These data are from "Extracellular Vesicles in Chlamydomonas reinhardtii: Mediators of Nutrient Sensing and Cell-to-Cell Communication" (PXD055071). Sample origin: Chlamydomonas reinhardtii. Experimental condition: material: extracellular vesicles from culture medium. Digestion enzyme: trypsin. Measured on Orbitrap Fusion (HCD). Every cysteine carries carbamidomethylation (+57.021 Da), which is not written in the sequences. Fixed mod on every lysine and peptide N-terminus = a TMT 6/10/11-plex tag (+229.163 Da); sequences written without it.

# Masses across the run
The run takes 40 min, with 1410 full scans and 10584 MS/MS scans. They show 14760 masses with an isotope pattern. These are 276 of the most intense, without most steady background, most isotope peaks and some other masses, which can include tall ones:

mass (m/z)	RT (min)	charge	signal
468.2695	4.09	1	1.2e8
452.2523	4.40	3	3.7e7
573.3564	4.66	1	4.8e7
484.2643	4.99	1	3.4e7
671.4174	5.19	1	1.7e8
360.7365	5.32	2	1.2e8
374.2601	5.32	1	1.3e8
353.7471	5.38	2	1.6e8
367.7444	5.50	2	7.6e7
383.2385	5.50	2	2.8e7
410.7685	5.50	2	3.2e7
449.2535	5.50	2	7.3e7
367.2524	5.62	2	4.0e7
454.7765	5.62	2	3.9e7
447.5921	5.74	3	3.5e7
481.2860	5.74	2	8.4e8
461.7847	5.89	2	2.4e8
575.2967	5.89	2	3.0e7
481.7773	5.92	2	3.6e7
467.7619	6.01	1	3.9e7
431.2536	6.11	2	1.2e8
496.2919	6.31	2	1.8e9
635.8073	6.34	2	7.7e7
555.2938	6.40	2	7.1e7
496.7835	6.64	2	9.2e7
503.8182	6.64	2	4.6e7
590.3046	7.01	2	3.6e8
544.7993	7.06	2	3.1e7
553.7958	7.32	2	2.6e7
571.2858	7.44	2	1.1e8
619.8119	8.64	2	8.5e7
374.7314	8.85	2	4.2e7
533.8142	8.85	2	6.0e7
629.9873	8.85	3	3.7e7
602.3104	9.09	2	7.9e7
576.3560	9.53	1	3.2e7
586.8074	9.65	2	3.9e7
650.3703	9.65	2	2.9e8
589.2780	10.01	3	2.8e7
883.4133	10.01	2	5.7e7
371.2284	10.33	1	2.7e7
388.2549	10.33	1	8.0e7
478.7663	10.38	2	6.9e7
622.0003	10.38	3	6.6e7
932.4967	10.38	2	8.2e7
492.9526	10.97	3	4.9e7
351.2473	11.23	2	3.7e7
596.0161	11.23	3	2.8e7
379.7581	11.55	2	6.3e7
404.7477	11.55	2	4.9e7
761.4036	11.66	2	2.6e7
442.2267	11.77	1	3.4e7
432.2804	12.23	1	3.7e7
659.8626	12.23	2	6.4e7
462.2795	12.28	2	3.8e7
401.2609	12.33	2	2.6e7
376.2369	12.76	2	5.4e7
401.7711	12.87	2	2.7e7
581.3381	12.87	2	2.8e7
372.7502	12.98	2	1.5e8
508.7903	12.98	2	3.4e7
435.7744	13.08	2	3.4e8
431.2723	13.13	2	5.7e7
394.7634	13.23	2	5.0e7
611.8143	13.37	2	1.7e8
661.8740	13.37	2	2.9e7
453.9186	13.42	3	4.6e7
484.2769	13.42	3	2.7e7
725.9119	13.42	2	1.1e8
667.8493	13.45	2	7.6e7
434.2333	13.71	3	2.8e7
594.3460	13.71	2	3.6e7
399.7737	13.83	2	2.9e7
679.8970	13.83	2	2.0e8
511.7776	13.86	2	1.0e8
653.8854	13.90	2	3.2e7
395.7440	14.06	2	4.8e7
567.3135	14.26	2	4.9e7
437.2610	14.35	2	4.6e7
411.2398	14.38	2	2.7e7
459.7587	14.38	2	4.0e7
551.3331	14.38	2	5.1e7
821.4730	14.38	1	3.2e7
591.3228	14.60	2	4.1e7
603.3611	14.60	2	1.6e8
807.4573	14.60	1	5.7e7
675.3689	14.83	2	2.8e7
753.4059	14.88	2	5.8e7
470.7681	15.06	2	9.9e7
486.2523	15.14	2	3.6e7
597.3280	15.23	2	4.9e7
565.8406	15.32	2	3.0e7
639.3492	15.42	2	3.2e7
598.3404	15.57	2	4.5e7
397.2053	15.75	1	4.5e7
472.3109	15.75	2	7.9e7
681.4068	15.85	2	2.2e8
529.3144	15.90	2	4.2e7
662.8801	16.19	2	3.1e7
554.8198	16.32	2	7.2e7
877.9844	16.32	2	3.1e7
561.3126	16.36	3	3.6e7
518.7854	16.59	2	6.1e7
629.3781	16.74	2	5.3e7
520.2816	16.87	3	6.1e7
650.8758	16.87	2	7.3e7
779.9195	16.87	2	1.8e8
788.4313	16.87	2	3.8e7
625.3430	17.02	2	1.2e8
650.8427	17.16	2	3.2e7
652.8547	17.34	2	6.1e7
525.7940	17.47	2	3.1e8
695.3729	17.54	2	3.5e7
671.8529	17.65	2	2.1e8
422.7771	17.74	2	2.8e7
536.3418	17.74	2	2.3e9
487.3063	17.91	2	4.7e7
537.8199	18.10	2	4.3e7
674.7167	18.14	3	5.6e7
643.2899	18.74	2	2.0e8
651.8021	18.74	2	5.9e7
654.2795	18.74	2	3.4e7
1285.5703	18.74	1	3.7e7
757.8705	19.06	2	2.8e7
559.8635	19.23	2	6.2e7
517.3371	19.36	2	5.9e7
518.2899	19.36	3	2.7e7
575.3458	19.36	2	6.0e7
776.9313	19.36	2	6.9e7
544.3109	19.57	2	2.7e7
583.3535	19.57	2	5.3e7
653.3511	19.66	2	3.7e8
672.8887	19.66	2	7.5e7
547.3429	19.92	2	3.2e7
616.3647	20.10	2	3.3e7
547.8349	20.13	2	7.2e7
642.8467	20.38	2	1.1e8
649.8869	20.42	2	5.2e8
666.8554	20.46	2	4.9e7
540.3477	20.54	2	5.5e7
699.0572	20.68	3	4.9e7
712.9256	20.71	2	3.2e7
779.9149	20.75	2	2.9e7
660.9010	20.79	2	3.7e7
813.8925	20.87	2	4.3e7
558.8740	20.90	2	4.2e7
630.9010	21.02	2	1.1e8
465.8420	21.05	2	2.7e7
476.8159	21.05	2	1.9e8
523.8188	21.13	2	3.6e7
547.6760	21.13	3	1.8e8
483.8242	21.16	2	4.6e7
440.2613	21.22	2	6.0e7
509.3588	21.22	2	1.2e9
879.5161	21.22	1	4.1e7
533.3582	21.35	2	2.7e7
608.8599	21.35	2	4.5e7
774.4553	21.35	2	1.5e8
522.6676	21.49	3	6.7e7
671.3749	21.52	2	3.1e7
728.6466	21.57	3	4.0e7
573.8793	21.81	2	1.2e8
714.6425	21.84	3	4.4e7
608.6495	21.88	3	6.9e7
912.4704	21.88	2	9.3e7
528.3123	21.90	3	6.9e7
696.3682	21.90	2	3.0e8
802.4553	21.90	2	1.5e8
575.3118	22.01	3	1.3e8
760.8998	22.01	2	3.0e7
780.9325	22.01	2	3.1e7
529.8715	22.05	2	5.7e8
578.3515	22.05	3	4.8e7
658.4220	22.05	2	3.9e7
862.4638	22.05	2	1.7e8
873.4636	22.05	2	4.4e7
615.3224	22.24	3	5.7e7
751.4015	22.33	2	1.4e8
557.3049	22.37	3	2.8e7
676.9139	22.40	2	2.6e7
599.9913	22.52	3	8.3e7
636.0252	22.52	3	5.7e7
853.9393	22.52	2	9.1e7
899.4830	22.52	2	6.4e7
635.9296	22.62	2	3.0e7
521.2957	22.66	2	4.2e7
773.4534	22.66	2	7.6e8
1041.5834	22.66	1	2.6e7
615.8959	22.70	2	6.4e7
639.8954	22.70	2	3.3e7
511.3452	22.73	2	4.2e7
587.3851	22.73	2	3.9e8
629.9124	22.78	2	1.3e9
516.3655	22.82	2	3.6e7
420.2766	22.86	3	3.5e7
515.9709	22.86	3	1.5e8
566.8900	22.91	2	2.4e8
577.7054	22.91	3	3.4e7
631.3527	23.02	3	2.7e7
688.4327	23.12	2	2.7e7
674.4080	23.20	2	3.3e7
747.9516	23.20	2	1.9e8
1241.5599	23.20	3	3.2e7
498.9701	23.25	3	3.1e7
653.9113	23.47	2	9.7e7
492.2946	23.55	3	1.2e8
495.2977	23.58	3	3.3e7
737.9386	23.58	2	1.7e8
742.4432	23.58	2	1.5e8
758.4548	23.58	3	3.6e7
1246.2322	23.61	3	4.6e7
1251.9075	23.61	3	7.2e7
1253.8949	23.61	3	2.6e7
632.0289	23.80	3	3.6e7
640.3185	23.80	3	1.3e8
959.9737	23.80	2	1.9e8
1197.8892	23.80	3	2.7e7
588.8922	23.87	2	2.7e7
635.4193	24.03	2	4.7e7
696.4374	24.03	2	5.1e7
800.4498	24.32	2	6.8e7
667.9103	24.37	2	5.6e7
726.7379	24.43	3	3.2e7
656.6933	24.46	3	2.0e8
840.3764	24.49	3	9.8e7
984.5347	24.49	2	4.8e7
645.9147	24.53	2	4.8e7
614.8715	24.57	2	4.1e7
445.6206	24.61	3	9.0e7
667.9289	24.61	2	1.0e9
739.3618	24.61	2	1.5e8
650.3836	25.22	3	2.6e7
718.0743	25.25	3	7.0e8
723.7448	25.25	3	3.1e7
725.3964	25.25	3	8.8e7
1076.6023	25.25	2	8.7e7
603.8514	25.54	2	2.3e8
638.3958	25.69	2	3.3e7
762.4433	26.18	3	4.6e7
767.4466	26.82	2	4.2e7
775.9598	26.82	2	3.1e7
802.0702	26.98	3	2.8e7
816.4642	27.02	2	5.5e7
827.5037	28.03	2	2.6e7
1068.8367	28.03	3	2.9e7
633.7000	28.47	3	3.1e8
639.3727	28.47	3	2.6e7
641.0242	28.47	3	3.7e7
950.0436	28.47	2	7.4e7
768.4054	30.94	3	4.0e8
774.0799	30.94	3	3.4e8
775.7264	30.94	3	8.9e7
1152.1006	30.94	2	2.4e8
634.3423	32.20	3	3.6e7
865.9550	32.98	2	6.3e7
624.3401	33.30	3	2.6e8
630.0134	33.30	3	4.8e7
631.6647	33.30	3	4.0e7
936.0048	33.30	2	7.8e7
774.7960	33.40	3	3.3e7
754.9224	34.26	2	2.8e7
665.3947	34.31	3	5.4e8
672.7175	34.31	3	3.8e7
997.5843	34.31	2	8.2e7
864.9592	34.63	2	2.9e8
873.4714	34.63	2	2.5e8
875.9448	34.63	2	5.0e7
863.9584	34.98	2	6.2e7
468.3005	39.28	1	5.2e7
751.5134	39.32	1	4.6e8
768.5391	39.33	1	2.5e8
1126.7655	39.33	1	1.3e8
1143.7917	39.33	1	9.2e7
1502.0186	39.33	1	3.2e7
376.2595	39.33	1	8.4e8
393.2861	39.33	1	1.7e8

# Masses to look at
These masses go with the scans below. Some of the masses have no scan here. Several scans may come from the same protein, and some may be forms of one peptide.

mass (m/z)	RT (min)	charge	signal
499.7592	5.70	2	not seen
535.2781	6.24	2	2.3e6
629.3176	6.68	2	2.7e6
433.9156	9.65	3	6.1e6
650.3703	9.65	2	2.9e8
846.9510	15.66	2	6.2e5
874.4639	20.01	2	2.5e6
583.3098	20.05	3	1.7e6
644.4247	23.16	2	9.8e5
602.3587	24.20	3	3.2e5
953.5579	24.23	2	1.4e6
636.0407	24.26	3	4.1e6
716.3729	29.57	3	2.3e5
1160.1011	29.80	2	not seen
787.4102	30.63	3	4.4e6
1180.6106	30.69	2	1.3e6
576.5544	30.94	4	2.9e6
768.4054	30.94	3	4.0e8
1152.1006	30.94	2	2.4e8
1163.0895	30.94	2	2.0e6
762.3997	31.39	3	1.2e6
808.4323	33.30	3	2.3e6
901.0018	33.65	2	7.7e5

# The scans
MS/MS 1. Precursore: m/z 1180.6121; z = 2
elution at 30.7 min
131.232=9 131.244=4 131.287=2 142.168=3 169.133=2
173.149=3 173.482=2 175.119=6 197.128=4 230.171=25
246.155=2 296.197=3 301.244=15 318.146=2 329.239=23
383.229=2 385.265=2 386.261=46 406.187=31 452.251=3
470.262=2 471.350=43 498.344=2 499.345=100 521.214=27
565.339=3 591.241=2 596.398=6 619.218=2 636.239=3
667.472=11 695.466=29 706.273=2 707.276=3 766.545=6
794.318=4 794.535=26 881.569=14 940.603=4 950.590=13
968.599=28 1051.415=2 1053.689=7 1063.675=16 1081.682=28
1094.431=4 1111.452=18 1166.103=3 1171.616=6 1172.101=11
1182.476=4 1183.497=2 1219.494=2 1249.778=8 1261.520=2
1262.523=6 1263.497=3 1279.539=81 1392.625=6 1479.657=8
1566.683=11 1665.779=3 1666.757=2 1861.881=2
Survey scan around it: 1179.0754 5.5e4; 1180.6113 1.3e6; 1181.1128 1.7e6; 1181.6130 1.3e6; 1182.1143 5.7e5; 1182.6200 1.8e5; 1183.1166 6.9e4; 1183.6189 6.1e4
Peptide: unassigned

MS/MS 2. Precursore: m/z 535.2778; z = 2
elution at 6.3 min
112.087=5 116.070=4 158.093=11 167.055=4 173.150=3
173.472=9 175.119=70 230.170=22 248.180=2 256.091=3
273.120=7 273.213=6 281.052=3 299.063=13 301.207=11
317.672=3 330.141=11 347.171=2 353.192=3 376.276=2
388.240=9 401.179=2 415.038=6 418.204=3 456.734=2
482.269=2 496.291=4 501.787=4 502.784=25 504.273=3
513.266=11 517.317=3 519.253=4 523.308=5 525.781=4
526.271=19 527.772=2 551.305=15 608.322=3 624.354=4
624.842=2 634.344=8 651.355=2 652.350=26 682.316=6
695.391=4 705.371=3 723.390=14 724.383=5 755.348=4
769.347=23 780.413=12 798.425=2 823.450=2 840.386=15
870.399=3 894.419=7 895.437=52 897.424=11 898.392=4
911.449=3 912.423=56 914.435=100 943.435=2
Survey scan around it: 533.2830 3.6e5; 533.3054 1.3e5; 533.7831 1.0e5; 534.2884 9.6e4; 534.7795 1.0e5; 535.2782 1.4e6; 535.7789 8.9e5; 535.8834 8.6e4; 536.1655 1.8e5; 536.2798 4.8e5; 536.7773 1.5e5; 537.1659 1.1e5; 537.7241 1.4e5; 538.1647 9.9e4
Peptide: ASYTAGDR (almost certain, 99%)
Source protein: Uncharacterized protein (CHLRE_09g392867v5, A0A2K3DCH9)
Marked peaks: 175.119 (y1); 895.437 (b7); 652.350 (b4); 769.347 (y7); 230.170 (tag ion); 526.271 (parent-H2O(2+)); 551.305 (b3); 723.390 (b5); 780.413 (b6); 301.207 (b1); 330.141 (y3-NH3); 158.093 (y1-NH3); 388.240 (b2); 634.344 (b4-H2O); 273.120 (y2-NH3); 273.213 (a1); 682.316 (y6); 523.308 (a3); 112.087 (imm(R-NH3)); 695.391 (a5); 519.253 (y5); 624.354 (a4); 418.204 (y4); 705.371 (b5-H2O); 347.171 (y3); 401.179 (y4-NH3)

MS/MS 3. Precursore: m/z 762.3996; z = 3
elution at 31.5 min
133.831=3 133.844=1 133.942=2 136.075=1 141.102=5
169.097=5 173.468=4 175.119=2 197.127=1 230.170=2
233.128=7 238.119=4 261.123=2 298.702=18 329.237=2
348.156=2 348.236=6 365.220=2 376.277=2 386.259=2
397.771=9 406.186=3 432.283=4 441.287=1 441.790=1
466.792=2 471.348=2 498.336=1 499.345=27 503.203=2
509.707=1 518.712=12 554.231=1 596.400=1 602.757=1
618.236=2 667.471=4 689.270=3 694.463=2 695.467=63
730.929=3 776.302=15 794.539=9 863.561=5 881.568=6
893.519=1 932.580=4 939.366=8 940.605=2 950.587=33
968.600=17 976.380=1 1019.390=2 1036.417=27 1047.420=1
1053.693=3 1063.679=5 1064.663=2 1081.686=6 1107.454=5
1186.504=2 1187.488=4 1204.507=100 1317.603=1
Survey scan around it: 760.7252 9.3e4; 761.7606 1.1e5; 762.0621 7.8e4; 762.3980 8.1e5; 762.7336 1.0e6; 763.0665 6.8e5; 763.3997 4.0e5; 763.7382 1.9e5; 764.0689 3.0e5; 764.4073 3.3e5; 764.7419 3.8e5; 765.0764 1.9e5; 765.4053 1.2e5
Peptide: VGLPVVSSIPAPYSADD[-18.0106]CAR (more likely than not, 75%); or VGLPVVSSIPAPYSAD[-18.0106]DCAR (less likely, 15%)
Source protein: Uncharacterized protein (CHLRE_09g392867v5, A0A2K3DCH9)
Marked peaks (top candidate): 1204.507 (y11); 695.467 (b5); 950.587 (b8-H2O); 499.345 (b3); 1036.417 (y9); 968.600 (b8); 776.302 (y7); 518.712 (y9(2+)); 794.539 (b6); 939.366 (y8); 233.128 (int. PY-CO); 1081.686 (b9); 881.568 (b7); 169.097 (int. PA); 1107.454 (y10); 141.102 (int. PA-CO); 863.561 (b7-H2O); 1063.679 (b9-H2O); 1187.488 (y11-NH3); 667.471 (a5); 1053.693 (a9); 689.270 (y6); 406.186 (y3); 261.123 (int. PY); 1019.390 (y9-NH3); 471.348 (a3); 1186.504 (y11-H2O); 940.605 (a8); 618.236 (y5); 386.259 (b2); 503.203 (y4); 175.119 (y1); 329.237 (b1); 348.156 (int. PYS); 230.170 (tag ion); 509.707 (y9-H2O(2+)); 554.231 (y10(2+)); 602.757 (y11(2+)); 1317.603 (y12); 136.075 (imm(Y)); 197.127 (int. PV); 596.400 (b4)

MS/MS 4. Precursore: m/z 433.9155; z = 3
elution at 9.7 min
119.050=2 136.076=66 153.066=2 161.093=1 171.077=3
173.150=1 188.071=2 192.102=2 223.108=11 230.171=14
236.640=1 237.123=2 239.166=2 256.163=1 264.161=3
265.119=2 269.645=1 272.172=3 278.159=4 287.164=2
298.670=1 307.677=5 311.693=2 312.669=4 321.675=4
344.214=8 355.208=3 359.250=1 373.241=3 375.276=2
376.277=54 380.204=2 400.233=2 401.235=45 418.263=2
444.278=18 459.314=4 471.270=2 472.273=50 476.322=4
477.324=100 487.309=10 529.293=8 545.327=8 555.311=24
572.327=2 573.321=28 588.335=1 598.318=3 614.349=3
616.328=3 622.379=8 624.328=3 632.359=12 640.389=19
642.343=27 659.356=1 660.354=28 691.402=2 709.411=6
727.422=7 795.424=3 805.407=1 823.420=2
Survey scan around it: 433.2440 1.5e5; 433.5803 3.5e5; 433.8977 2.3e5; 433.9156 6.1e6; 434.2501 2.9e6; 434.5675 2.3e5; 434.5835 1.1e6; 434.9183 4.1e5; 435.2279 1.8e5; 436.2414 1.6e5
Peptide: NGATSYTK (almost certain, 99%)
Source protein: Uncharacterized protein (CHLRE_09g392867v5, A0A2K3DCH9)
Marked peaks: 477.324 (y2); 136.076 (imm(Y)); 376.277 (y1); 472.273 (b3); 401.235 (b2); 573.321 (b4); 660.354 (b5); 642.343 (b5-H2O); 555.311 (b4-H2O); 640.389 (y3); 444.278 (a3); 230.171 (tag ion); 632.359 (a5); 622.379 (y3-H2O); 545.327 (a4); 344.214 (b1); 727.422 (y4); 709.411 (y4-H2O); 459.314 (y2-H2O); 373.241 (a2); 355.208 (y4-H2O(2+)); 795.424 (a6); 311.693 (y3-H2O(2+)); 237.123 (int. YT-CO); 239.166 (y2(2+)); 823.420 (b6); 265.119 (int. YT); 359.250 (y1-NH3); 805.407 (b6-H2O)

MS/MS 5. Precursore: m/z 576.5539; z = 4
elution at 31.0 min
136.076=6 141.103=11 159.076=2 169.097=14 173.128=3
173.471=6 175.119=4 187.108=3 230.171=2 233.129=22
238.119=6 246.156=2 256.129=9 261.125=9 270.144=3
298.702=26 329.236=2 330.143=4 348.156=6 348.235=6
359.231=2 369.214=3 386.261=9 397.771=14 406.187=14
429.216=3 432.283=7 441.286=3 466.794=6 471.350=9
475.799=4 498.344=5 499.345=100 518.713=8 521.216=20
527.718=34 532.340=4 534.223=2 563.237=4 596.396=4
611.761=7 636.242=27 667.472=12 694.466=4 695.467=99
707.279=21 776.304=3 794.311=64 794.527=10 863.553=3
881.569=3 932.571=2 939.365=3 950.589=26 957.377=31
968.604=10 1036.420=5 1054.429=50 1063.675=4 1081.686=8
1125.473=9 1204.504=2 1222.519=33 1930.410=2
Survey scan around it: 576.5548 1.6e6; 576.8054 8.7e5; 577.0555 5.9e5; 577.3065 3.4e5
Peptide: VGLPVVSSIPAPYSADDCAR (almost certain, 99%)
Source protein: Uncharacterized protein (CHLRE_09g392867v5, A0A2K3DCH9)
Marked peaks: 499.345 (b3); 695.467 (b5); 794.311 (y7); 1054.429 (y9); 527.718 (y9(2+)); 1222.519 (y11); 957.377 (y8); 636.242 (y5); 950.589 (b8-H2O); 233.129 (int. PY-CO); 707.279 (y6); 521.216 (y4); 169.097 (int. PA); 406.187 (y3); 667.472 (a5); 141.103 (int. PA-CO); 968.604 (b8); 386.261 (b2); 261.125 (int. PY); 471.350 (a3); 1125.473 (y10); 518.713 (y9-H2O(2+)); 1081.686 (b9); 611.761 (y11(2+)); 136.076 (imm(Y)); 348.156 (int. PYS); 1036.420 (y9-H2O); 596.396 (b4); 1063.675 (b9-H2O); 175.119 (y1); 330.143 (int. PYS-H2O); 563.237 (y10(2+)); 776.304 (y7-H2O); 187.108 (int. VS); 369.214 (int. SIPA); 881.569 (b7); 939.365 (y8-H2O); 863.553 (b7-H2O); 429.216 (int. PAPY); 329.236 (b1); 246.156 (y2); 1204.504 (y11-H2O); 159.076 (int. SA); 230.171 (tag ion); 534.223 (int. PYSAD)

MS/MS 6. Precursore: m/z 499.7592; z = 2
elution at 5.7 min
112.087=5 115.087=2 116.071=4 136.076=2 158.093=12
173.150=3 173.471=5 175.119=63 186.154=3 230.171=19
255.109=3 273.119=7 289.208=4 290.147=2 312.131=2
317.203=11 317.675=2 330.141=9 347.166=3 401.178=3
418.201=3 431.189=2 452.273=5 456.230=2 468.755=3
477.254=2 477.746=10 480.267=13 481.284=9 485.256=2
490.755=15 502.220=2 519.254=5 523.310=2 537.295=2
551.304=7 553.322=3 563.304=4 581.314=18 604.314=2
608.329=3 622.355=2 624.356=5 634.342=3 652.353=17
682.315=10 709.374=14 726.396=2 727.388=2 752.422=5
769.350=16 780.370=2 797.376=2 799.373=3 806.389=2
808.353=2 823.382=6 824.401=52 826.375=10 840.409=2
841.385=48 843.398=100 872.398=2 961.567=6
Relative to scan 2, this peptide measures about 71.04 Da lighter. Shared peaks include scan 2's y1, y3, y4, y5 and y6. Moved by the same mass: scan 2's b2 to 317.203 (b1 here), b3 to 480.267 (b2 here), b4 to 581.314 (b3 here), b5 to 652.353 (b4 here), b6 to 709.374 (b5 here).
Peptide: SYTAGDR (almost certain, 99%)
Source protein: Uncharacterized protein (CHLRE_09g392867v5, A0A2K3DCH9)
Marked peaks: 175.119 (y1); 824.401 (b6); 230.171 (tag ion); 581.314 (b3); 652.353 (b4); 490.755 (parent-H2O(2+)); 709.374 (b5); 480.267 (b2); 158.093 (y1-NH3); 317.203 (b1); 682.315 (y6); 330.141 (y3-NH3); 273.119 (y2-NH3); 112.087 (imm(R-NH3)); 519.254 (y5); 452.273 (a2); 624.356 (a4); 289.208 (a1); 563.304 (b3-H2O); 401.178 (y4-NH3); 634.342 (b4-H2O); 418.201 (y4); 347.166 (y3); 553.322 (a3); 136.076 (imm(Y)); 806.389 (b6-H2O); 290.147 (y2)

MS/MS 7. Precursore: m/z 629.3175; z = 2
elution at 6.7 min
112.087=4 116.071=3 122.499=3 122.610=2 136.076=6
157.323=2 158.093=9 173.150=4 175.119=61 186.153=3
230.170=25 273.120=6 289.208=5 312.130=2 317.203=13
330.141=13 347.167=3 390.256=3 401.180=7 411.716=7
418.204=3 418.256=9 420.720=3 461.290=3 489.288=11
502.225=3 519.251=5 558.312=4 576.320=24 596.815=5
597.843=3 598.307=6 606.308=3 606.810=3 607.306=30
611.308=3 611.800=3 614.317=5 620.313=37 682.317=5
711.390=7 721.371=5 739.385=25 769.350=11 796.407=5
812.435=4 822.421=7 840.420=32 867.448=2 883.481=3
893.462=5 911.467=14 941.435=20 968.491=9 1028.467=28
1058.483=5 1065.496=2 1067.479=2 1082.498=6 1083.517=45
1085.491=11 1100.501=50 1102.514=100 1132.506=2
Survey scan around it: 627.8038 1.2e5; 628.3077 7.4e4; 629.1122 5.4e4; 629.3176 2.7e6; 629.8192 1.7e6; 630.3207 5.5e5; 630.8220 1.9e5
Against scan 2, this peptide measures about 188.08 Da heavier. The peaks in common include scan 2's y1, y3, y4, y5, y6 and y7. Shifted by that mass: that scan's b1 to 489.288 (b3 here), b2 to 576.320 (b4 here), b3 to 739.385 (b5 here), b5 to 911.467 (b7 here), b6 to 968.491 (b8 here).
Peptide: STASYTAGDR (almost certain, 99%)
Source protein: Uncharacterized protein (CHLRE_09g392867v5, A0A2K3DCH9)
Marked peaks: 175.119 (y1); 1083.517 (b9); 620.313 (parent-H2O(2+)); 230.170 (tag ion); 739.385 (b5); 576.320 (b4); 941.435 (y9); 911.467 (b7); 330.141 (y3-NH3); 317.203 (b1); 489.288 (b3); 769.350 (y7); 158.093 (y1-NH3); 968.491 (b8); 711.390 (a5); 822.421 (b6-H2O); 401.180 (y4-NH3); 136.076 (imm(Y)); 273.120 (y2-NH3); 289.208 (a1); 721.371 (b5-H2O); 682.317 (y6); 893.462 (b7-H2O); 519.251 (y5); 112.087 (imm(R-NH3)); 558.312 (b4-H2O); 502.225 (y5-NH3); 347.167 (y3); 390.256 (a2); 418.204 (y4); 461.290 (a3)

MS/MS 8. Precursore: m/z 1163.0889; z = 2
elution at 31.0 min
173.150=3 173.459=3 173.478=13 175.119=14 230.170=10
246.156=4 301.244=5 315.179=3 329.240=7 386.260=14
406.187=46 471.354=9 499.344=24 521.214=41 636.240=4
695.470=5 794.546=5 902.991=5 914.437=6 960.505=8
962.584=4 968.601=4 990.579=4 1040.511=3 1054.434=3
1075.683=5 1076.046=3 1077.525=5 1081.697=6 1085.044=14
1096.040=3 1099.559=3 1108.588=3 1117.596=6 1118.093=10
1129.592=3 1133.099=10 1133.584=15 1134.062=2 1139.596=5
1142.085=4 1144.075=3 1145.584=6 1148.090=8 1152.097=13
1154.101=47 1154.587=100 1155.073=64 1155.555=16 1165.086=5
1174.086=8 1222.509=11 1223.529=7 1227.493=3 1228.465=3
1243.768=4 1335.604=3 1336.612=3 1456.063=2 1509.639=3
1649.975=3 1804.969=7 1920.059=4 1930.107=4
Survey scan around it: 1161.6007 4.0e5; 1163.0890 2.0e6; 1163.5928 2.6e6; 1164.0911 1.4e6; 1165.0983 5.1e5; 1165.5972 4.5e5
Peptide: none found

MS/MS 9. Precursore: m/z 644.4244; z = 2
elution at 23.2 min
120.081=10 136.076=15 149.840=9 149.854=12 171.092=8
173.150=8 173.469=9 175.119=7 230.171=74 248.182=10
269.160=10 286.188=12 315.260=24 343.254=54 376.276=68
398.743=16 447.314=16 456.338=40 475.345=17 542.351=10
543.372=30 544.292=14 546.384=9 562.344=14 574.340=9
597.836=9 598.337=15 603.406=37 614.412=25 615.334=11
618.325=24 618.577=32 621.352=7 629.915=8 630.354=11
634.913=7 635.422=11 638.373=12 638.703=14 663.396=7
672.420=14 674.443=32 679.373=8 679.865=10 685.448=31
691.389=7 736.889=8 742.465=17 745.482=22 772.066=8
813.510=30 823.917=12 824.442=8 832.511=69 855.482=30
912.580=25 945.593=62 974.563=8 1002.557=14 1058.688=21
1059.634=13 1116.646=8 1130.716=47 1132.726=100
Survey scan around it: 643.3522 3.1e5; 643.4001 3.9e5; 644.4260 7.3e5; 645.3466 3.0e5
Peptide: LLSAAGAVK (almost certain, 99%)
Source protein: Uncharacterized protein (CHLRE_09g392867v5, A0A2K3DCH9)
Marked peaks: 230.171 (tag ion); 832.511 (y7); 376.276 (y1); 945.593 (y8); 343.254 (b1); 456.338 (b2); 603.406 (y4); 674.443 (y5); 685.448 (b5); 543.372 (b3); 813.510 (b7); 614.412 (b4); 912.580 (b8); 315.260 (a1); 745.482 (y6); 742.465 (b6); 475.345 (y2); 635.422 (parent-H2O(2+)); 546.384 (y3)

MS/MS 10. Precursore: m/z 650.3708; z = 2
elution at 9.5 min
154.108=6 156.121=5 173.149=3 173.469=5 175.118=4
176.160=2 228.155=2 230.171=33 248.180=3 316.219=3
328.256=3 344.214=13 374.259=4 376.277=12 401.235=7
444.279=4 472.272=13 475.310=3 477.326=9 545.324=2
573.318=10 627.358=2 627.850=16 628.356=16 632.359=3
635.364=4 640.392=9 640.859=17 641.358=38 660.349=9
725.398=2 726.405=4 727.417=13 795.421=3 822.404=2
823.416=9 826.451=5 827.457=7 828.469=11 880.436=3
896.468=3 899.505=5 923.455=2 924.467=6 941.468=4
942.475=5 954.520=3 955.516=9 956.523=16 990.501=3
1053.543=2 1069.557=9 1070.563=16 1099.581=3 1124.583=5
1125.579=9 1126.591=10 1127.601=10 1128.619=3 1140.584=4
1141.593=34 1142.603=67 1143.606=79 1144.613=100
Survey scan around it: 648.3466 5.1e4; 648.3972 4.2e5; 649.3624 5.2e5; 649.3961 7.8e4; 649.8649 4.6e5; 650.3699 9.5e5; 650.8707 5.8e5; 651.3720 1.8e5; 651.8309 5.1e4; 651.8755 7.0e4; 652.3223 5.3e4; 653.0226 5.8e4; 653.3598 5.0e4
Same neutral mass as scan 4, in a different charge state and at about the same time. The peaks in common include that scan's b3, b4, b5, b6, y1, y2, y3 and y4.
Peptide: NGATSYTK (almost certain, 99%)
Source protein: Uncharacterized protein (CHLRE_09g392867v5, A0A2K3DCH9)
Marked peaks: 641.358 (parent-H2O(2+)); 230.171 (tag ion); 956.523 (y7); 344.214 (b1); 472.272 (b3); 727.417 (y4); 376.277 (y1); 828.469 (y5); 573.318 (b4); 477.326 (y2); 640.392 (y3); 823.416 (b6); 660.349 (b5); 401.235 (b2); 924.467 (b7); 899.505 (y6); 444.279 (a3); 795.421 (a6); 316.219 (a1); 896.468 (a7); 632.359 (a5); 545.324 (a4)

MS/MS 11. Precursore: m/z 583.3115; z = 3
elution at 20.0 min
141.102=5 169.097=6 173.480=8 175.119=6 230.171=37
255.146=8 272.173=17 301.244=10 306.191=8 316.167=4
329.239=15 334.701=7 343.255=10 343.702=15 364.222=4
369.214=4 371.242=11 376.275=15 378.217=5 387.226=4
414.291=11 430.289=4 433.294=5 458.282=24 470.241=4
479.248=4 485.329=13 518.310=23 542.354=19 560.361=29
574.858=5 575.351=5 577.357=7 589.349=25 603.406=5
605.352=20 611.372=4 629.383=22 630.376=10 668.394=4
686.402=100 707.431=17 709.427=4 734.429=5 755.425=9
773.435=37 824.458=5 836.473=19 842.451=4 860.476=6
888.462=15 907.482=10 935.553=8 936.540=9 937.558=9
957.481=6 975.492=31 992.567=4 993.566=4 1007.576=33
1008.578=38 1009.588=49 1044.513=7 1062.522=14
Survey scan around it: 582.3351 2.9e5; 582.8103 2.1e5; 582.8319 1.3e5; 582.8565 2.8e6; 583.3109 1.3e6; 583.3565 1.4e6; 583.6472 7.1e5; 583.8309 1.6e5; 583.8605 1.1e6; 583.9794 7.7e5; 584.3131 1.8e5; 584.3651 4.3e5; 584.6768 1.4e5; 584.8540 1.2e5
Peptide: LAAGSGSSDSPAFVPR (almost certain, 99%)
Source protein: Uncharacterized protein (CHLRE_09g392867v5, A0A2K3DCH9)
Marked peaks: 686.402 (b6); 230.171 (tag ion); 773.435 (b7); 975.492 (b9); 589.349 (y5); 518.310 (y4); 629.383 (b5); 542.354 (b4); 272.173 (y2); 343.702 (y6(2+)); 888.462 (y8); 1062.522 (b10); 485.329 (b3); 414.291 (b2); 371.242 (y3); 343.255 (b1); 755.425 (b7-H2O); 255.146 (y2-NH3); 1044.513 (b10-H2O); 169.097 (int. PA); 860.476 (b8); 175.119 (y1); 957.481 (b9-H2O); 141.102 (int. PA-CO); 378.217 (y7-H2O(2+)); 316.167 (int. PAF); 668.394 (b6-H2O); 387.226 (y7(2+)); 842.451 (b8-H2O); 479.248 (y9-H2O(2+)); 611.372 (b5-H2O)

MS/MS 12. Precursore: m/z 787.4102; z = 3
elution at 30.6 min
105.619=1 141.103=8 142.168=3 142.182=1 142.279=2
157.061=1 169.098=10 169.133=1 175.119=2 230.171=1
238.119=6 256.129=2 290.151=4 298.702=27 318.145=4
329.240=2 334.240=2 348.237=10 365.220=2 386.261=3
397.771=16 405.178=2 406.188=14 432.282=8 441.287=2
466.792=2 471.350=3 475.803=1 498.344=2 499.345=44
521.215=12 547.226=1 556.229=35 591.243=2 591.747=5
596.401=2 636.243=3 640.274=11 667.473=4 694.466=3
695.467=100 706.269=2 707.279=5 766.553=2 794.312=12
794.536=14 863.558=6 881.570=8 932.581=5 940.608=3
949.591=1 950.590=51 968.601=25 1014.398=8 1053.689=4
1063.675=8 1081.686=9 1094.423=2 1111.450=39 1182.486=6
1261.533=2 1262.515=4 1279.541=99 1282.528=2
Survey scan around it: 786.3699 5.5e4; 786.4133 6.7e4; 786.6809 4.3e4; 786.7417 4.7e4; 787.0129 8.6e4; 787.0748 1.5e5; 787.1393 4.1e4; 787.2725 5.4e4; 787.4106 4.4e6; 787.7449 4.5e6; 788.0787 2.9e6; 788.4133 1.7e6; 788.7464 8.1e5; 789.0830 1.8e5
Peptide: no reliable match

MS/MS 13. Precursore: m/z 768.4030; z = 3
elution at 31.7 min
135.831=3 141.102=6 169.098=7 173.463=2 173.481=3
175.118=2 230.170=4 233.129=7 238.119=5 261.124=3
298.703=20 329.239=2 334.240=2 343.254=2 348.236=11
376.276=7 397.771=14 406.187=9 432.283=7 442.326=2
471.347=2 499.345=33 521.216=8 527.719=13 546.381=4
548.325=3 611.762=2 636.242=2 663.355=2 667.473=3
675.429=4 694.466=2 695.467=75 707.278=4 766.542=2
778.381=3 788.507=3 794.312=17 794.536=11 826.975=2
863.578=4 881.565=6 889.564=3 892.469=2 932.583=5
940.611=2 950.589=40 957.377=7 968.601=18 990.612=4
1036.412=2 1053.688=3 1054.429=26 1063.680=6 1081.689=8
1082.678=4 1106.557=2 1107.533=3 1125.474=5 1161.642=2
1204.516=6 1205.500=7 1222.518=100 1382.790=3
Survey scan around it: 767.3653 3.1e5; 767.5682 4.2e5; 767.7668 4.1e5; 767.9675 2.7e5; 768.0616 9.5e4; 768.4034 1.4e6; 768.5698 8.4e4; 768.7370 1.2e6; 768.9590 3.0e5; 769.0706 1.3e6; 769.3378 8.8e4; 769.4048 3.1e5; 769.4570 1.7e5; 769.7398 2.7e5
Same neutral mass as scan 5, at another charge. The peaks in common include scan 5's y6, y7, y8, y9, y9(2+), y10, y11 and y11(2+).
Peptide: VGLPVVSSIPAPYSADDCAR (almost certain, 99%)
Source protein: Uncharacterized protein (CHLRE_09g392867v5, A0A2K3DCH9)
Marked peaks: 1222.518 (y11); 695.467 (b5); 950.589 (b8-H2O); 499.345 (b3); 1054.429 (y9); 968.601 (b8); 794.312 (y7); 527.719 (y9(2+)); 794.536 (b6); 406.187 (y3); 521.216 (y4); 1081.689 (b9); 1205.500 (y11-NH3); 957.377 (y8); 169.098 (int. PA); 233.129 (int. PY-CO); 1204.516 (y11-H2O); 881.565 (b7); 1063.680 (b9-H2O); 141.102 (int. PA-CO); 1125.474 (y10); 707.278 (y6); 230.170 (tag ion); 261.124 (int. PY); 667.473 (a5); 1053.688 (a9); 175.118 (y1); 1036.412 (y9-H2O); 329.239 (b1); 611.762 (y11(2+)); 940.611 (a8); 766.542 (a6); 471.347 (a3); 636.242 (y5)

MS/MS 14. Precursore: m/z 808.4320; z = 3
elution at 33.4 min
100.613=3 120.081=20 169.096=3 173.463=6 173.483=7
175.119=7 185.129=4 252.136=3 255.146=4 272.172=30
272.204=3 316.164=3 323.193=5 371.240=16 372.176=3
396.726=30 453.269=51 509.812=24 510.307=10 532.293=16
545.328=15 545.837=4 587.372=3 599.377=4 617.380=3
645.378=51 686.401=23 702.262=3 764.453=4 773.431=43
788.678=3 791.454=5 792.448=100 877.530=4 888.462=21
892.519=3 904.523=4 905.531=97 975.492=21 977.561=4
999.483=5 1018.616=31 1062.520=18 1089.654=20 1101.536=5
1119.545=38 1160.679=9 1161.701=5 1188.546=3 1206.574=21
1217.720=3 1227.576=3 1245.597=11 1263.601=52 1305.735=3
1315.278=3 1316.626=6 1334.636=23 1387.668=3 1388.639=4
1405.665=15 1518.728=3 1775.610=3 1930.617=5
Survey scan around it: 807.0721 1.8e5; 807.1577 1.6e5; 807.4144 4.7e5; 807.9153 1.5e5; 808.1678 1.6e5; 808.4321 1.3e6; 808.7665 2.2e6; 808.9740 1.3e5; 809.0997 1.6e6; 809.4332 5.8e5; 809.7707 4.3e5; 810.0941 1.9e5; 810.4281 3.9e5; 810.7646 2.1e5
Compared with scan 11, this peptide measures about 675.36 Da heavier. Recurring here: that scan's y1, y2, y3 and y8. Moved by the same mass: scan 11's b1 to 1018.616 (b7 here), b2 to 1089.654 (b8 here), b3 to 1160.679 (b9 here), b4 to 1217.720 (b10 here).
Peptide: SSQLFLLAAGSGSSDSPAFVPR (almost certain, 99%)
Source protein: Uncharacterized protein (CHLRE_09g392867v5, A0A2K3DCH9)
Marked peaks: 792.448 (b5); 905.531 (b6); 1263.601 (y13); 645.378 (b4); 773.431 (y7); 1119.545 (y11); 1018.616 (b7); 272.172 (y2); 686.401 (y6); 1334.636 (y14); 975.492 (y9); 888.462 (y8); 1206.574 (y12); 1089.654 (b8); 120.081 (imm(F)); 1062.520 (y10); 371.240 (y3); 532.293 (b3); 1405.665 (y15); 1245.597 (y13-H2O); 1160.679 (b9); 175.119 (y1); 1316.626 (y14-H2O); 1101.536 (y11-H2O); 877.530 (a6); 255.146 (y2-NH3); 185.129 (int. LA); 1388.639 (y15-NH3); 764.453 (a5); 1217.720 (b10); 1387.668 (y15-H2O); 169.096 (int. PA); 617.380 (a4); 316.164 (int. PAF)

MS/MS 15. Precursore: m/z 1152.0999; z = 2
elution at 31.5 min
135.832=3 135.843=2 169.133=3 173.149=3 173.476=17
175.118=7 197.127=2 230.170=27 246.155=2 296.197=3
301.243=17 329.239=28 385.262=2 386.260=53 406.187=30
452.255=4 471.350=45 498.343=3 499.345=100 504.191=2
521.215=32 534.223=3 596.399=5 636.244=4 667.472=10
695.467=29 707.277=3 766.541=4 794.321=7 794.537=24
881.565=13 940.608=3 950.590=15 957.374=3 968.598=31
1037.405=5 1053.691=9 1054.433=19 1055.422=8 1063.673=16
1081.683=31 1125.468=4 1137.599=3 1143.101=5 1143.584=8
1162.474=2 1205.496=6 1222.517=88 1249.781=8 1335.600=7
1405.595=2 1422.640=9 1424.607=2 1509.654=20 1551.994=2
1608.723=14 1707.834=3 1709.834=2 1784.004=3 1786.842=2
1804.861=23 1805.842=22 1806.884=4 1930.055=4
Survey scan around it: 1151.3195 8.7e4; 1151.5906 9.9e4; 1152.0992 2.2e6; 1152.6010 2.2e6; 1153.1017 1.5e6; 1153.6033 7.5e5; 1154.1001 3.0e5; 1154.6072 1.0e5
Same neutral mass as scan 5, at another charge and at about the same time. Recurring here: scan 5's y4, y5, y6, y7, y8, y9, y10 and y11.
Peptide: VGLPVVSSIPAPYSADDCAR (almost certain, 99%)
Source protein: Uncharacterized protein (CHLRE_09g392867v5, A0A2K3DCH9)
Marked peaks: 499.345 (b3); 1222.517 (y11); 386.260 (b2); 471.350 (a3); 521.215 (y4); 1081.683 (b9); 968.598 (b8); 406.187 (y3); 695.467 (b5); 329.239 (b1); 230.170 (tag ion); 794.537 (b6); 1804.861 (y17); 1509.654 (y14); 1054.433 (y9); 301.243 (a1); 1063.673 (b9-H2O); 950.590 (b8-H2O); 1608.723 (y15); 881.565 (b7); 667.472 (a5); 1053.691 (a9); 1422.640 (y13); 1143.584 (parent-NH3(2+)); 1249.781 (b11); 1335.600 (y12); 794.321 (y7); 175.118 (y1); 1205.496 (y11-NH3); 1143.101 (parent-H2O(2+)); 596.399 (b4); 1037.405 (y9-NH3); 1125.468 (y10); 636.244 (y5); 766.541 (a6); 707.277 (y6); 940.608 (a8); 296.197 (int. PVV); 169.133 (int. PV-CO); 957.374 (y8); 534.223 (int. PYSAD); 504.191 (y4-NH3); 197.127 (int. PV); 1786.842 (y17-H2O); 246.155 (y2); 1405.595 (y13-NH3)

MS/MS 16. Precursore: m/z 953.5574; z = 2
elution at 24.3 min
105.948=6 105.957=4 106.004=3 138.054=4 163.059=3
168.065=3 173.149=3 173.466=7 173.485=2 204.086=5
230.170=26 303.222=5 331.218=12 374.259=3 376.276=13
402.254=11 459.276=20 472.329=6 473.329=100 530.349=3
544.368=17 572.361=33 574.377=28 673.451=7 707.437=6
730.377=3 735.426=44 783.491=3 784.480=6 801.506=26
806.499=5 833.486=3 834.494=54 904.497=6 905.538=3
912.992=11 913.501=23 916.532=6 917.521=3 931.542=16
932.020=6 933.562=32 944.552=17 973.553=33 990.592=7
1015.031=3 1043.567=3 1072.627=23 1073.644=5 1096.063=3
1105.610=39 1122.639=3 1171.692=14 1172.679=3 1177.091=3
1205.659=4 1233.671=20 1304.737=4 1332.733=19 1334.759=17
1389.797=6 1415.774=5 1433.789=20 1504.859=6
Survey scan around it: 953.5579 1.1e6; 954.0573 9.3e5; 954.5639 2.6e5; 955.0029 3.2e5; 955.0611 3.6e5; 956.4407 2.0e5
Peptide: TAGIYVVGDQVTPK (almost certain, 99%)
Source protein: Uncharacterized protein (CHLRE_09g392867v5, A0A2K3DCH9)
Marked peaks: 473.329 (y2); 834.494 (b6); 735.426 (b5); 1105.610 (b9); 973.553 (y7); 572.361 (b4); 933.562 (b7); 574.377 (y3); 801.506 (y5); 230.170 (tag ion); 1072.627 (y8); 1433.789 (b12); 1233.671 (b10); 459.276 (b3); 1332.733 (b11); 944.552 (parent-H2O(2+)); 1334.759 (y10); 544.368 (a4); 1171.692 (y9); 376.276 (y1); 331.218 (b1); 402.254 (b2); 990.592 (b8); 673.451 (y4); 784.480 (y5-NH3); 1504.859 (y12); 916.532 (y6); 1415.774 (b12-H2O); 303.222 (a1); 806.499 (a6); 1304.737 (a11); 783.491 (y5-H2O); 374.259 (a2)

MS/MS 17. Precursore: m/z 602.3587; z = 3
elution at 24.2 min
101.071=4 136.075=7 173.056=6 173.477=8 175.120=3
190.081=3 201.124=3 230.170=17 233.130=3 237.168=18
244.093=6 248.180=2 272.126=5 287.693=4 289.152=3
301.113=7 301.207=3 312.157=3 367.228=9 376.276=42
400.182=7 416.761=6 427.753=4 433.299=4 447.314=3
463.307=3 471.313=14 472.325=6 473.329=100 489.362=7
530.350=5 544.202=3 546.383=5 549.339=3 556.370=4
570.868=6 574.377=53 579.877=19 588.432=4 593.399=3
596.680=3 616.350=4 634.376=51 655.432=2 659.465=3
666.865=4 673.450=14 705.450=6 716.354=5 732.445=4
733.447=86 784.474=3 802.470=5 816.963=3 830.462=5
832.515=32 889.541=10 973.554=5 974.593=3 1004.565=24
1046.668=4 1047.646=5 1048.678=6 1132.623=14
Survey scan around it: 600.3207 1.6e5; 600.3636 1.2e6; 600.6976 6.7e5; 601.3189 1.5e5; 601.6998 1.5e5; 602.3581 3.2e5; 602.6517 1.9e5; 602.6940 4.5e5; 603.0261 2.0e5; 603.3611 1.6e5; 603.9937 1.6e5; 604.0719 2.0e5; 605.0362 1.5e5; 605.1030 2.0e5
Relative to scan 16, the neutral mass is about 101.05 Da lighter. The peaks in common include that scan's y1, y2, y3, y4 and y7. Moved by the same mass: that scan's b2 to 301.207 (b1 here), b4 to 471.313 (b3 here), b5 to 634.376 (b4 here), b6 to 733.447 (b5 here), b7 to 832.515 (b6 here).
Peptide: AGIYVVGDQVTPK (almost certain, 99%)
Source protein: Uncharacterized protein (CHLRE_09g392867v5, A0A2K3DCH9)
Marked peaks: 473.329 (y2); 733.447 (b5); 574.377 (y3); 634.376 (b4); 376.276 (y1); 832.515 (b6); 1004.565 (b8); 237.168 (y2(2+)); 230.170 (tag ion); 1132.623 (b9); 471.313 (b3); 673.450 (y4); 889.541 (b7); 301.113 (int. GDQ); 400.182 (int. VGDQ); 136.075 (imm(Y)); 173.056 (int. GD); 705.450 (a5); 244.093 (int. DQ); 272.126 (int. VGD); 973.554 (y7); 556.370 (y3-H2O); 101.071 (imm(Q)); 287.693 (y3(2+)); 596.680 (parent-NH3(3+)); 201.124 (int. VT); 301.207 (b1); 784.474 (y5-NH3); 655.432 (y4-H2O)

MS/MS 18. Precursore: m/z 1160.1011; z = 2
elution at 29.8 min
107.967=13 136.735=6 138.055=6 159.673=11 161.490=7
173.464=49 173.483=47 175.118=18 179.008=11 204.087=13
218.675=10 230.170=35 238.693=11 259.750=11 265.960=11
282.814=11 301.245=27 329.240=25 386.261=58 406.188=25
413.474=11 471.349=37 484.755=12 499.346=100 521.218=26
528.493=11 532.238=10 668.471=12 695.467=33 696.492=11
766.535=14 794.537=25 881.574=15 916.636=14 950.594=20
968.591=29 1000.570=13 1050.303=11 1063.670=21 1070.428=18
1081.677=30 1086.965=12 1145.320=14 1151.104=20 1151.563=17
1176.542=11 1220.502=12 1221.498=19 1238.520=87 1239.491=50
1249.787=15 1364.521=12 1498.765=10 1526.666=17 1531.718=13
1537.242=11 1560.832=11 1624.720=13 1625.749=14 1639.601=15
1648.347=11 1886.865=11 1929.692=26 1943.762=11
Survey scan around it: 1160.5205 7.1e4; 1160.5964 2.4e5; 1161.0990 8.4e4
Against scan 13, this peptide measures about 16.00 Da heavier. Shared peaks include scan 13's b5, b6, b7, b8, b9, y1, y3 and y4. Moved by the same mass: that scan's y9 to 1070.428, y11 to 1238.520.
Peptide: VGLPVVSSIPAP[+15.9949]YSADDCAR (more likely than not, 70%)
Source protein: Uncharacterized protein (CHLRE_09g392867v5, A0A2K3DCH9), if the peptide is right
Marked peaks: 499.346 (b3); 1238.520 (y11); 386.261 (b2); 471.349 (a3); 230.170 (tag ion); 695.467 (b5); 1081.677 (b9); 968.591 (b8); 301.245 (a1); 521.218 (y4); 406.188 (y3); 329.240 (b1); 794.537 (b6); 1063.670 (b9-H2O); 950.594 (b8-H2O); 1151.104 (parent-H2O(2+)); 1221.498 (y11-NH3); 1070.428 (y9); 175.118 (y1); 1151.563 (parent-NH3(2+)); 881.574 (b7); 1249.787 (b11); 1624.720 (y15); 1220.502 (y11-H2O); 532.238 (int. PAP[+15.9949]YS)

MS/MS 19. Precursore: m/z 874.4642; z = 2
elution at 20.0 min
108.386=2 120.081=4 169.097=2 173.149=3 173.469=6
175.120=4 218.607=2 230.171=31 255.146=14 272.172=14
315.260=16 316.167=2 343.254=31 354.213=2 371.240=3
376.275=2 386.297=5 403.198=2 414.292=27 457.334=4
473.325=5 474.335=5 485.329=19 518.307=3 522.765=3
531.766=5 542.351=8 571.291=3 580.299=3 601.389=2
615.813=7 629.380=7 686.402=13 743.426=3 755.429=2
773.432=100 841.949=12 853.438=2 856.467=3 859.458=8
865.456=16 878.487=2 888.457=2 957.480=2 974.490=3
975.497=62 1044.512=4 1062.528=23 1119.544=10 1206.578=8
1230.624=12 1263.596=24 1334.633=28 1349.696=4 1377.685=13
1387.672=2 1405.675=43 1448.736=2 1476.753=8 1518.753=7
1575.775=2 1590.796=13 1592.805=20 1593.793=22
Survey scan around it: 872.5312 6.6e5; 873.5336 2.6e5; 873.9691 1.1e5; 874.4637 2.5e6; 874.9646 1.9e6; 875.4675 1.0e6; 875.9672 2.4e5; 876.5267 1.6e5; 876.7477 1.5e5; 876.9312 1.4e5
Same neutral mass as scan 11, at another charge and at about the same time. Recurring here: scan 11's b7, b9, b10, y1, y2, y3, y4 and y8.
Peptide: LAAGSGSSDSPAFVPR (almost certain, 99%)
Source protein: Uncharacterized protein (CHLRE_09g392867v5, A0A2K3DCH9)
Marked peaks: 773.432 (b7); 975.497 (b9); 1405.675 (y15); 343.254 (b1); 230.171 (tag ion); 1334.633 (y14); 414.292 (b2); 1263.596 (y13); 1062.528 (b10); 485.329 (b3); 315.260 (a1); 865.456 (parent-H2O(2+)); 272.172 (y2); 255.146 (y2-NH3); 686.402 (b6); 1377.685 (b13); 1230.624 (b12); 1119.544 (y11); 1206.578 (y12); 1476.753 (b14); 542.351 (b4); 629.380 (b5); 531.766 (y10(2+)); 386.297 (a2); 175.120 (y1); 1044.512 (b10-H2O); 457.334 (a3); 120.081 (imm(F)); 1349.696 (a13); 371.240 (y3); 518.307 (y4); 522.765 (y10-H2O(2+)); 601.389 (a5); 354.213 (y3-NH3); 888.457 (y8); 957.480 (b9-H2O); 755.429 (b7-H2O); 403.198 (int. SPAF); 316.167 (int. PAF); 1387.672 (y15-H2O); 169.097 (int. PA)

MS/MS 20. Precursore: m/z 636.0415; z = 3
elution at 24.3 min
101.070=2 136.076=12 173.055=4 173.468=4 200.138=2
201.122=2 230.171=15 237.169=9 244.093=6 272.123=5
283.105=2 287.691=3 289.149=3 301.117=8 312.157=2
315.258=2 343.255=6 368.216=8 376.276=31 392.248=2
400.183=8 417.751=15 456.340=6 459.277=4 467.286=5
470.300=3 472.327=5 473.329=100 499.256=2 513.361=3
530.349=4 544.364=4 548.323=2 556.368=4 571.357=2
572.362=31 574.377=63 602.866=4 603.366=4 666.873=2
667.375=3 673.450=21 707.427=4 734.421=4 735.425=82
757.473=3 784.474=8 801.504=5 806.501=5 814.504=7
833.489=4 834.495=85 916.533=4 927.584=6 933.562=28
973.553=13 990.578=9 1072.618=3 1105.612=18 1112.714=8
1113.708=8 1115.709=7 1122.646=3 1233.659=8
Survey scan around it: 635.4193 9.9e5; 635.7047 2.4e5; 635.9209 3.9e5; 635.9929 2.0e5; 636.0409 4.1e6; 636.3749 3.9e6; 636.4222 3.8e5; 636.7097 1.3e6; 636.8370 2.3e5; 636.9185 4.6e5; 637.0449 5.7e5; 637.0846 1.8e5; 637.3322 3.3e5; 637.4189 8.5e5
The same neutral mass as scan 16, at another charge and at about the same time. Recurring here: that scan's y1, y2, y3, y4, y5, y6, y7 and y8.
Peptide: TAGIYVVGDQVTPK (almost certain, 99%)
Source protein: Uncharacterized protein (CHLRE_09g392867v5, A0A2K3DCH9)
Marked peaks: 473.329 (y2); 834.495 (b6); 735.425 (b5); 574.377 (y3); 376.276 (y1); 572.362 (b4); 933.562 (b7); 673.450 (y4); 1105.612 (b9); 230.171 (tag ion); 973.553 (y7); 136.076 (imm(Y)); 237.169 (y2(2+)); 990.578 (b8); 400.183 (int. VGDQ); 1233.659 (b10); 301.117 (int. GDQ); 784.474 (y5-NH3); 244.093 (int. DQ); 801.504 (y5); 272.123 (int. VGD); 806.501 (a6); 173.055 (int. GD); 556.368 (y3-H2O); 459.277 (b3); 707.427 (a5); 916.533 (y6); 544.364 (a4); 1072.618 (y8); 287.691 (y3(2+)); 101.070 (imm(Q)); 201.122 (int. VT); 392.248 (y5-H2O(2+))

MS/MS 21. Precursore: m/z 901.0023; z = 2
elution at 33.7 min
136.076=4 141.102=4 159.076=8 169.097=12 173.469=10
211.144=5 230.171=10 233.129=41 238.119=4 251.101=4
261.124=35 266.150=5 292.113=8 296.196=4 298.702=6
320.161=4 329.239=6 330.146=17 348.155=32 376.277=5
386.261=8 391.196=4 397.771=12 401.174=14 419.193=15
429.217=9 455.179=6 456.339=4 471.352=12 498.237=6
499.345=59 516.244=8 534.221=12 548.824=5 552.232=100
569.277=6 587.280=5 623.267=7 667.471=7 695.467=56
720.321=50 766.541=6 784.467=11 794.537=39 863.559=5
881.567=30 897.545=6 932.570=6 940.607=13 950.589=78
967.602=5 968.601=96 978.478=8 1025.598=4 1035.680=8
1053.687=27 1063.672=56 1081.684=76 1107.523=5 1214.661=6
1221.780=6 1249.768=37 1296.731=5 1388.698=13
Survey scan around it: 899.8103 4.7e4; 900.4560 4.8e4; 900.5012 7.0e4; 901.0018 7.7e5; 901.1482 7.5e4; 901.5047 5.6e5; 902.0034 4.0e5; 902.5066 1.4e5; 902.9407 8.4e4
Against scan 15, the neutral mass is about 502.20 Da lighter. Shared peaks include that scan's b2, b3, b5, b6, b7, b8, b9 and b11. Shifted by that mass: scan 15's y8 to 455.179 (y4 here), y9 to 552.232 (y5 here), y10 to 623.267 (y6 here), y11 to 720.321 (y7 here).
Peptide: VGLPVVSSIPAPYSAD (almost certain, 99%)
Source protein: Uncharacterized protein (CHLRE_09g392867v5, A0A2K3DCH9)
Marked peaks: 552.232 (y5); 968.601 (b8); 950.589 (b8-H2O); 1081.684 (b9); 499.345 (b3); 1063.672 (b9-H2O); 695.467 (b5); 720.321 (y7); 233.129 (int. PY-CO); 794.537 (b6); 1249.768 (b11); 261.124 (int. PY); 348.155 (int. PYS); 881.567 (b7); 1053.687 (a9); 330.146 (int. PYS-H2O); 419.193 (int. APYS); 940.607 (a8); 169.097 (int. PA); 471.352 (a3); 534.221 (y5-H2O); 230.171 (tag ion); 429.217 (int. PAPY); 516.244 (int. PAPYS); 386.261 (b2); 292.113 (y3); 159.076 (int. SA); 623.267 (y6); 667.471 (a5); 766.541 (a6); 1221.780 (a11); 455.179 (y4); 329.239 (b1); 266.150 (int. PAP); 587.280 (int. PAPYSA); 863.559 (b7-H2O); 211.144 (int. LP); 251.101 (int. YS); 141.102 (int. PA-CO); 296.196 (int. PVV); 136.076 (imm(Y))

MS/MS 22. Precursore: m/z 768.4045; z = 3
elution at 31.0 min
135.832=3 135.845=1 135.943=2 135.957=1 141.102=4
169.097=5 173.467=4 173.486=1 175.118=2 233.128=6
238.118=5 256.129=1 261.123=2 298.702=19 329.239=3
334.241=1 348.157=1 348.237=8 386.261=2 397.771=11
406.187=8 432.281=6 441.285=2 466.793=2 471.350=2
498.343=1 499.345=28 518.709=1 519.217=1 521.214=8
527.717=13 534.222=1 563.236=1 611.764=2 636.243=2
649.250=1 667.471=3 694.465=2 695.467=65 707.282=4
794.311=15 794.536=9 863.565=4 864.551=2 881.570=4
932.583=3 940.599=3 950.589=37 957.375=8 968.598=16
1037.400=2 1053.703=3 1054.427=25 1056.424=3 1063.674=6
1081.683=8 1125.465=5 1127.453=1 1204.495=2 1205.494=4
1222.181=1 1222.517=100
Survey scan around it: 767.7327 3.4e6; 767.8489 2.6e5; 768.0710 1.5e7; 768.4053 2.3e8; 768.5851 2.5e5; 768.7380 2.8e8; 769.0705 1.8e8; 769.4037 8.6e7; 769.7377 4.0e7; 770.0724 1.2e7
The same precursor as scan 13. The peaks in common include that scan's y6, y7, y8, y9, y9(2+), y10, y11 and y11(2+).
Peptide: VGLPVVSSIPAPYSADDCAR (almost certain, 99%)
Source protein: Uncharacterized protein (CHLRE_09g392867v5, A0A2K3DCH9)
Marked peaks: 1222.517 (y11); 695.467 (b5); 950.589 (b8-H2O); 499.345 (b3); 1054.427 (y9); 968.598 (b8); 794.311 (y7); 527.717 (y9(2+)); 794.536 (b6); 957.375 (y8); 1081.683 (b9); 406.187 (y3); 521.214 (y4); 1063.674 (b9-H2O); 233.128 (int. PY-CO); 1125.465 (y10); 169.097 (int. PA); 881.570 (b7); 707.282 (y6); 141.102 (int. PA-CO); 1205.494 (y11-NH3); 667.471 (a5); 940.599 (a8); 329.239 (b1); 386.261 (b2); 261.123 (int. PY); 611.764 (y11(2+)); 175.118 (y1); 1037.400 (y9-NH3); 636.243 (y5); 471.350 (a3); 563.236 (y10(2+)); 534.222 (int. PYSAD); 348.157 (int. PYS); 518.709 (y9-H2O(2+)); 649.250 (int. PYSADD)

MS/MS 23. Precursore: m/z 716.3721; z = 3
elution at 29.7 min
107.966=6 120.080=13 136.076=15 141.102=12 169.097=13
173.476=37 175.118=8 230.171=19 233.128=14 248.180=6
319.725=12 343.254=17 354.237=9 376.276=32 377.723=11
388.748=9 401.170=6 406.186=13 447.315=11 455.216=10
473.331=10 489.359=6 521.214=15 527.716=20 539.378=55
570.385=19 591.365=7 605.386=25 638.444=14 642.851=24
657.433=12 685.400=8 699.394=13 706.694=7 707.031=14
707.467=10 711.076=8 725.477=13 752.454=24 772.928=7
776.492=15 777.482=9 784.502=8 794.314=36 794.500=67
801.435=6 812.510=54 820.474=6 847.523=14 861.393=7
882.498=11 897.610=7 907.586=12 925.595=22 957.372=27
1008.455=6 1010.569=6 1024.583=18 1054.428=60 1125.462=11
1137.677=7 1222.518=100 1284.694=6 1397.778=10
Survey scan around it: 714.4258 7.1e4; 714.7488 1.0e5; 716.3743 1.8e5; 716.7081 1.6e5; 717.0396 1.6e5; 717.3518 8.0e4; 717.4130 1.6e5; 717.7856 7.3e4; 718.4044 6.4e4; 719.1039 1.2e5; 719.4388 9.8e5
Relative to scan 15, this peptide measures about 156.09 Da lighter. Shared peaks include scan 15's y1, y3, y4, y7, y8, y9, y10 and y11. Shifted by that mass: scan 15's b3 to 343.254 (b1 here), b5 to 539.378 (b3 here), b6 to 638.444 (b4 here), b7 to 725.477 (b5 here), b8 to 812.510 (b6 here).
Peptide: LPVVSSIPAPYSADDCAR (almost certain, 99%)
Source protein: Uncharacterized protein (CHLRE_09g392867v5, A0A2K3DCH9)
Marked peaks: 1222.518 (y11); 794.500 (b6-H2O); 1054.428 (y9); 539.378 (b3); 812.510 (b6); 794.314 (y7); 957.372 (y8); 925.595 (b7); 527.716 (y9(2+)); 230.171 (tag ion); 343.254 (b1); 521.214 (y4); 136.076 (imm(Y)); 638.444 (b4); 169.097 (int. PA); 725.477 (b5); 406.186 (y3); 907.586 (b7-H2O); 141.102 (int. PA-CO); 1125.462 (y10); 707.467 (b5-H2O); 175.118 (y1)

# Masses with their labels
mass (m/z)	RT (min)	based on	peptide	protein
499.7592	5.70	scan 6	SYTAGDR	Uncharacterized protein (A0A2K3DCH9)
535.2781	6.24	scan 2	ASYTAGDR	Uncharacterized protein (A0A2K3DCH9)
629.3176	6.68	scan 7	STASYTAGDR	Uncharacterized protein (A0A2K3DCH9)
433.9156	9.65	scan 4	NGATSYTK	Uncharacterized protein (A0A2K3DCH9)
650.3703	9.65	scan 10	NGATSYTK	Uncharacterized protein (A0A2K3DCH9)
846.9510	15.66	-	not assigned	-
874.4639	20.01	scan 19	LAAGSGSSDSPAFVPR	Uncharacterized protein (A0A2K3DCH9)
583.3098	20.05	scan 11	LAAGSGSSDSPAFVPR	Uncharacterized protein (A0A2K3DCH9)
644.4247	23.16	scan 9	LLSAAGAVK	Uncharacterized protein (A0A2K3DCH9)
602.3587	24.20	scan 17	AGIYVVGDQVTPK	Uncharacterized protein (A0A2K3DCH9)
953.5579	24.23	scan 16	TAGIYVVGDQVTPK	Uncharacterized protein (A0A2K3DCH9)
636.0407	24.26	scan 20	TAGIYVVGDQVTPK	Uncharacterized protein (A0A2K3DCH9)
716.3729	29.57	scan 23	LPVVSSIPAPYSADDCAR	Uncharacterized protein (A0A2K3DCH9)
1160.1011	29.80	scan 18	VGLPVVSSIPAP[+15.9949]YSADDCAR (uncertain)	Uncharacterized protein (A0A2K3DCH9), if the peptide is right
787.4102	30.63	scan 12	not assigned	-
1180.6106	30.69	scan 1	not assigned	-
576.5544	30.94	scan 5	VGLPVVSSIPAPYSADDCAR	Uncharacterized protein (A0A2K3DCH9)
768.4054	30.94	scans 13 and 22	VGLPVVSSIPAPYSADDCAR	Uncharacterized protein (A0A2K3DCH9)
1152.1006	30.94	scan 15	VGLPVVSSIPAPYSADDCAR	Uncharacterized protein (A0A2K3DCH9)
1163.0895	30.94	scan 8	not assigned	-
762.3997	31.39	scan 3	VGLPVVSSIPAPYSADD[-18.0106]CAR (site uncertain)	Uncharacterized protein (A0A2K3DCH9)
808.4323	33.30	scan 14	SSQLFLLAAGSGSSDSPAFVPR	Uncharacterized protein (A0A2K3DCH9)
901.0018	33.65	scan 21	VGLPVVSSIPAPYSAD	Uncharacterized protein (A0A2K3DCH9)

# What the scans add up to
- Scans 2, 3, 4, 5, 6, 7, 9, 10, 11, 13, 14, 15, 16, 17, 19, 20, 21, 22 and 23: 12 peptides of Uncharacterized protein (CHLRE_09g392867v5, A0A2K3DCH9). These scans cover residues 18-26, 67-74, 312-331, 471-484, 578-587 and 696-717 of its 4389 residues. Scan 18 may belong here too.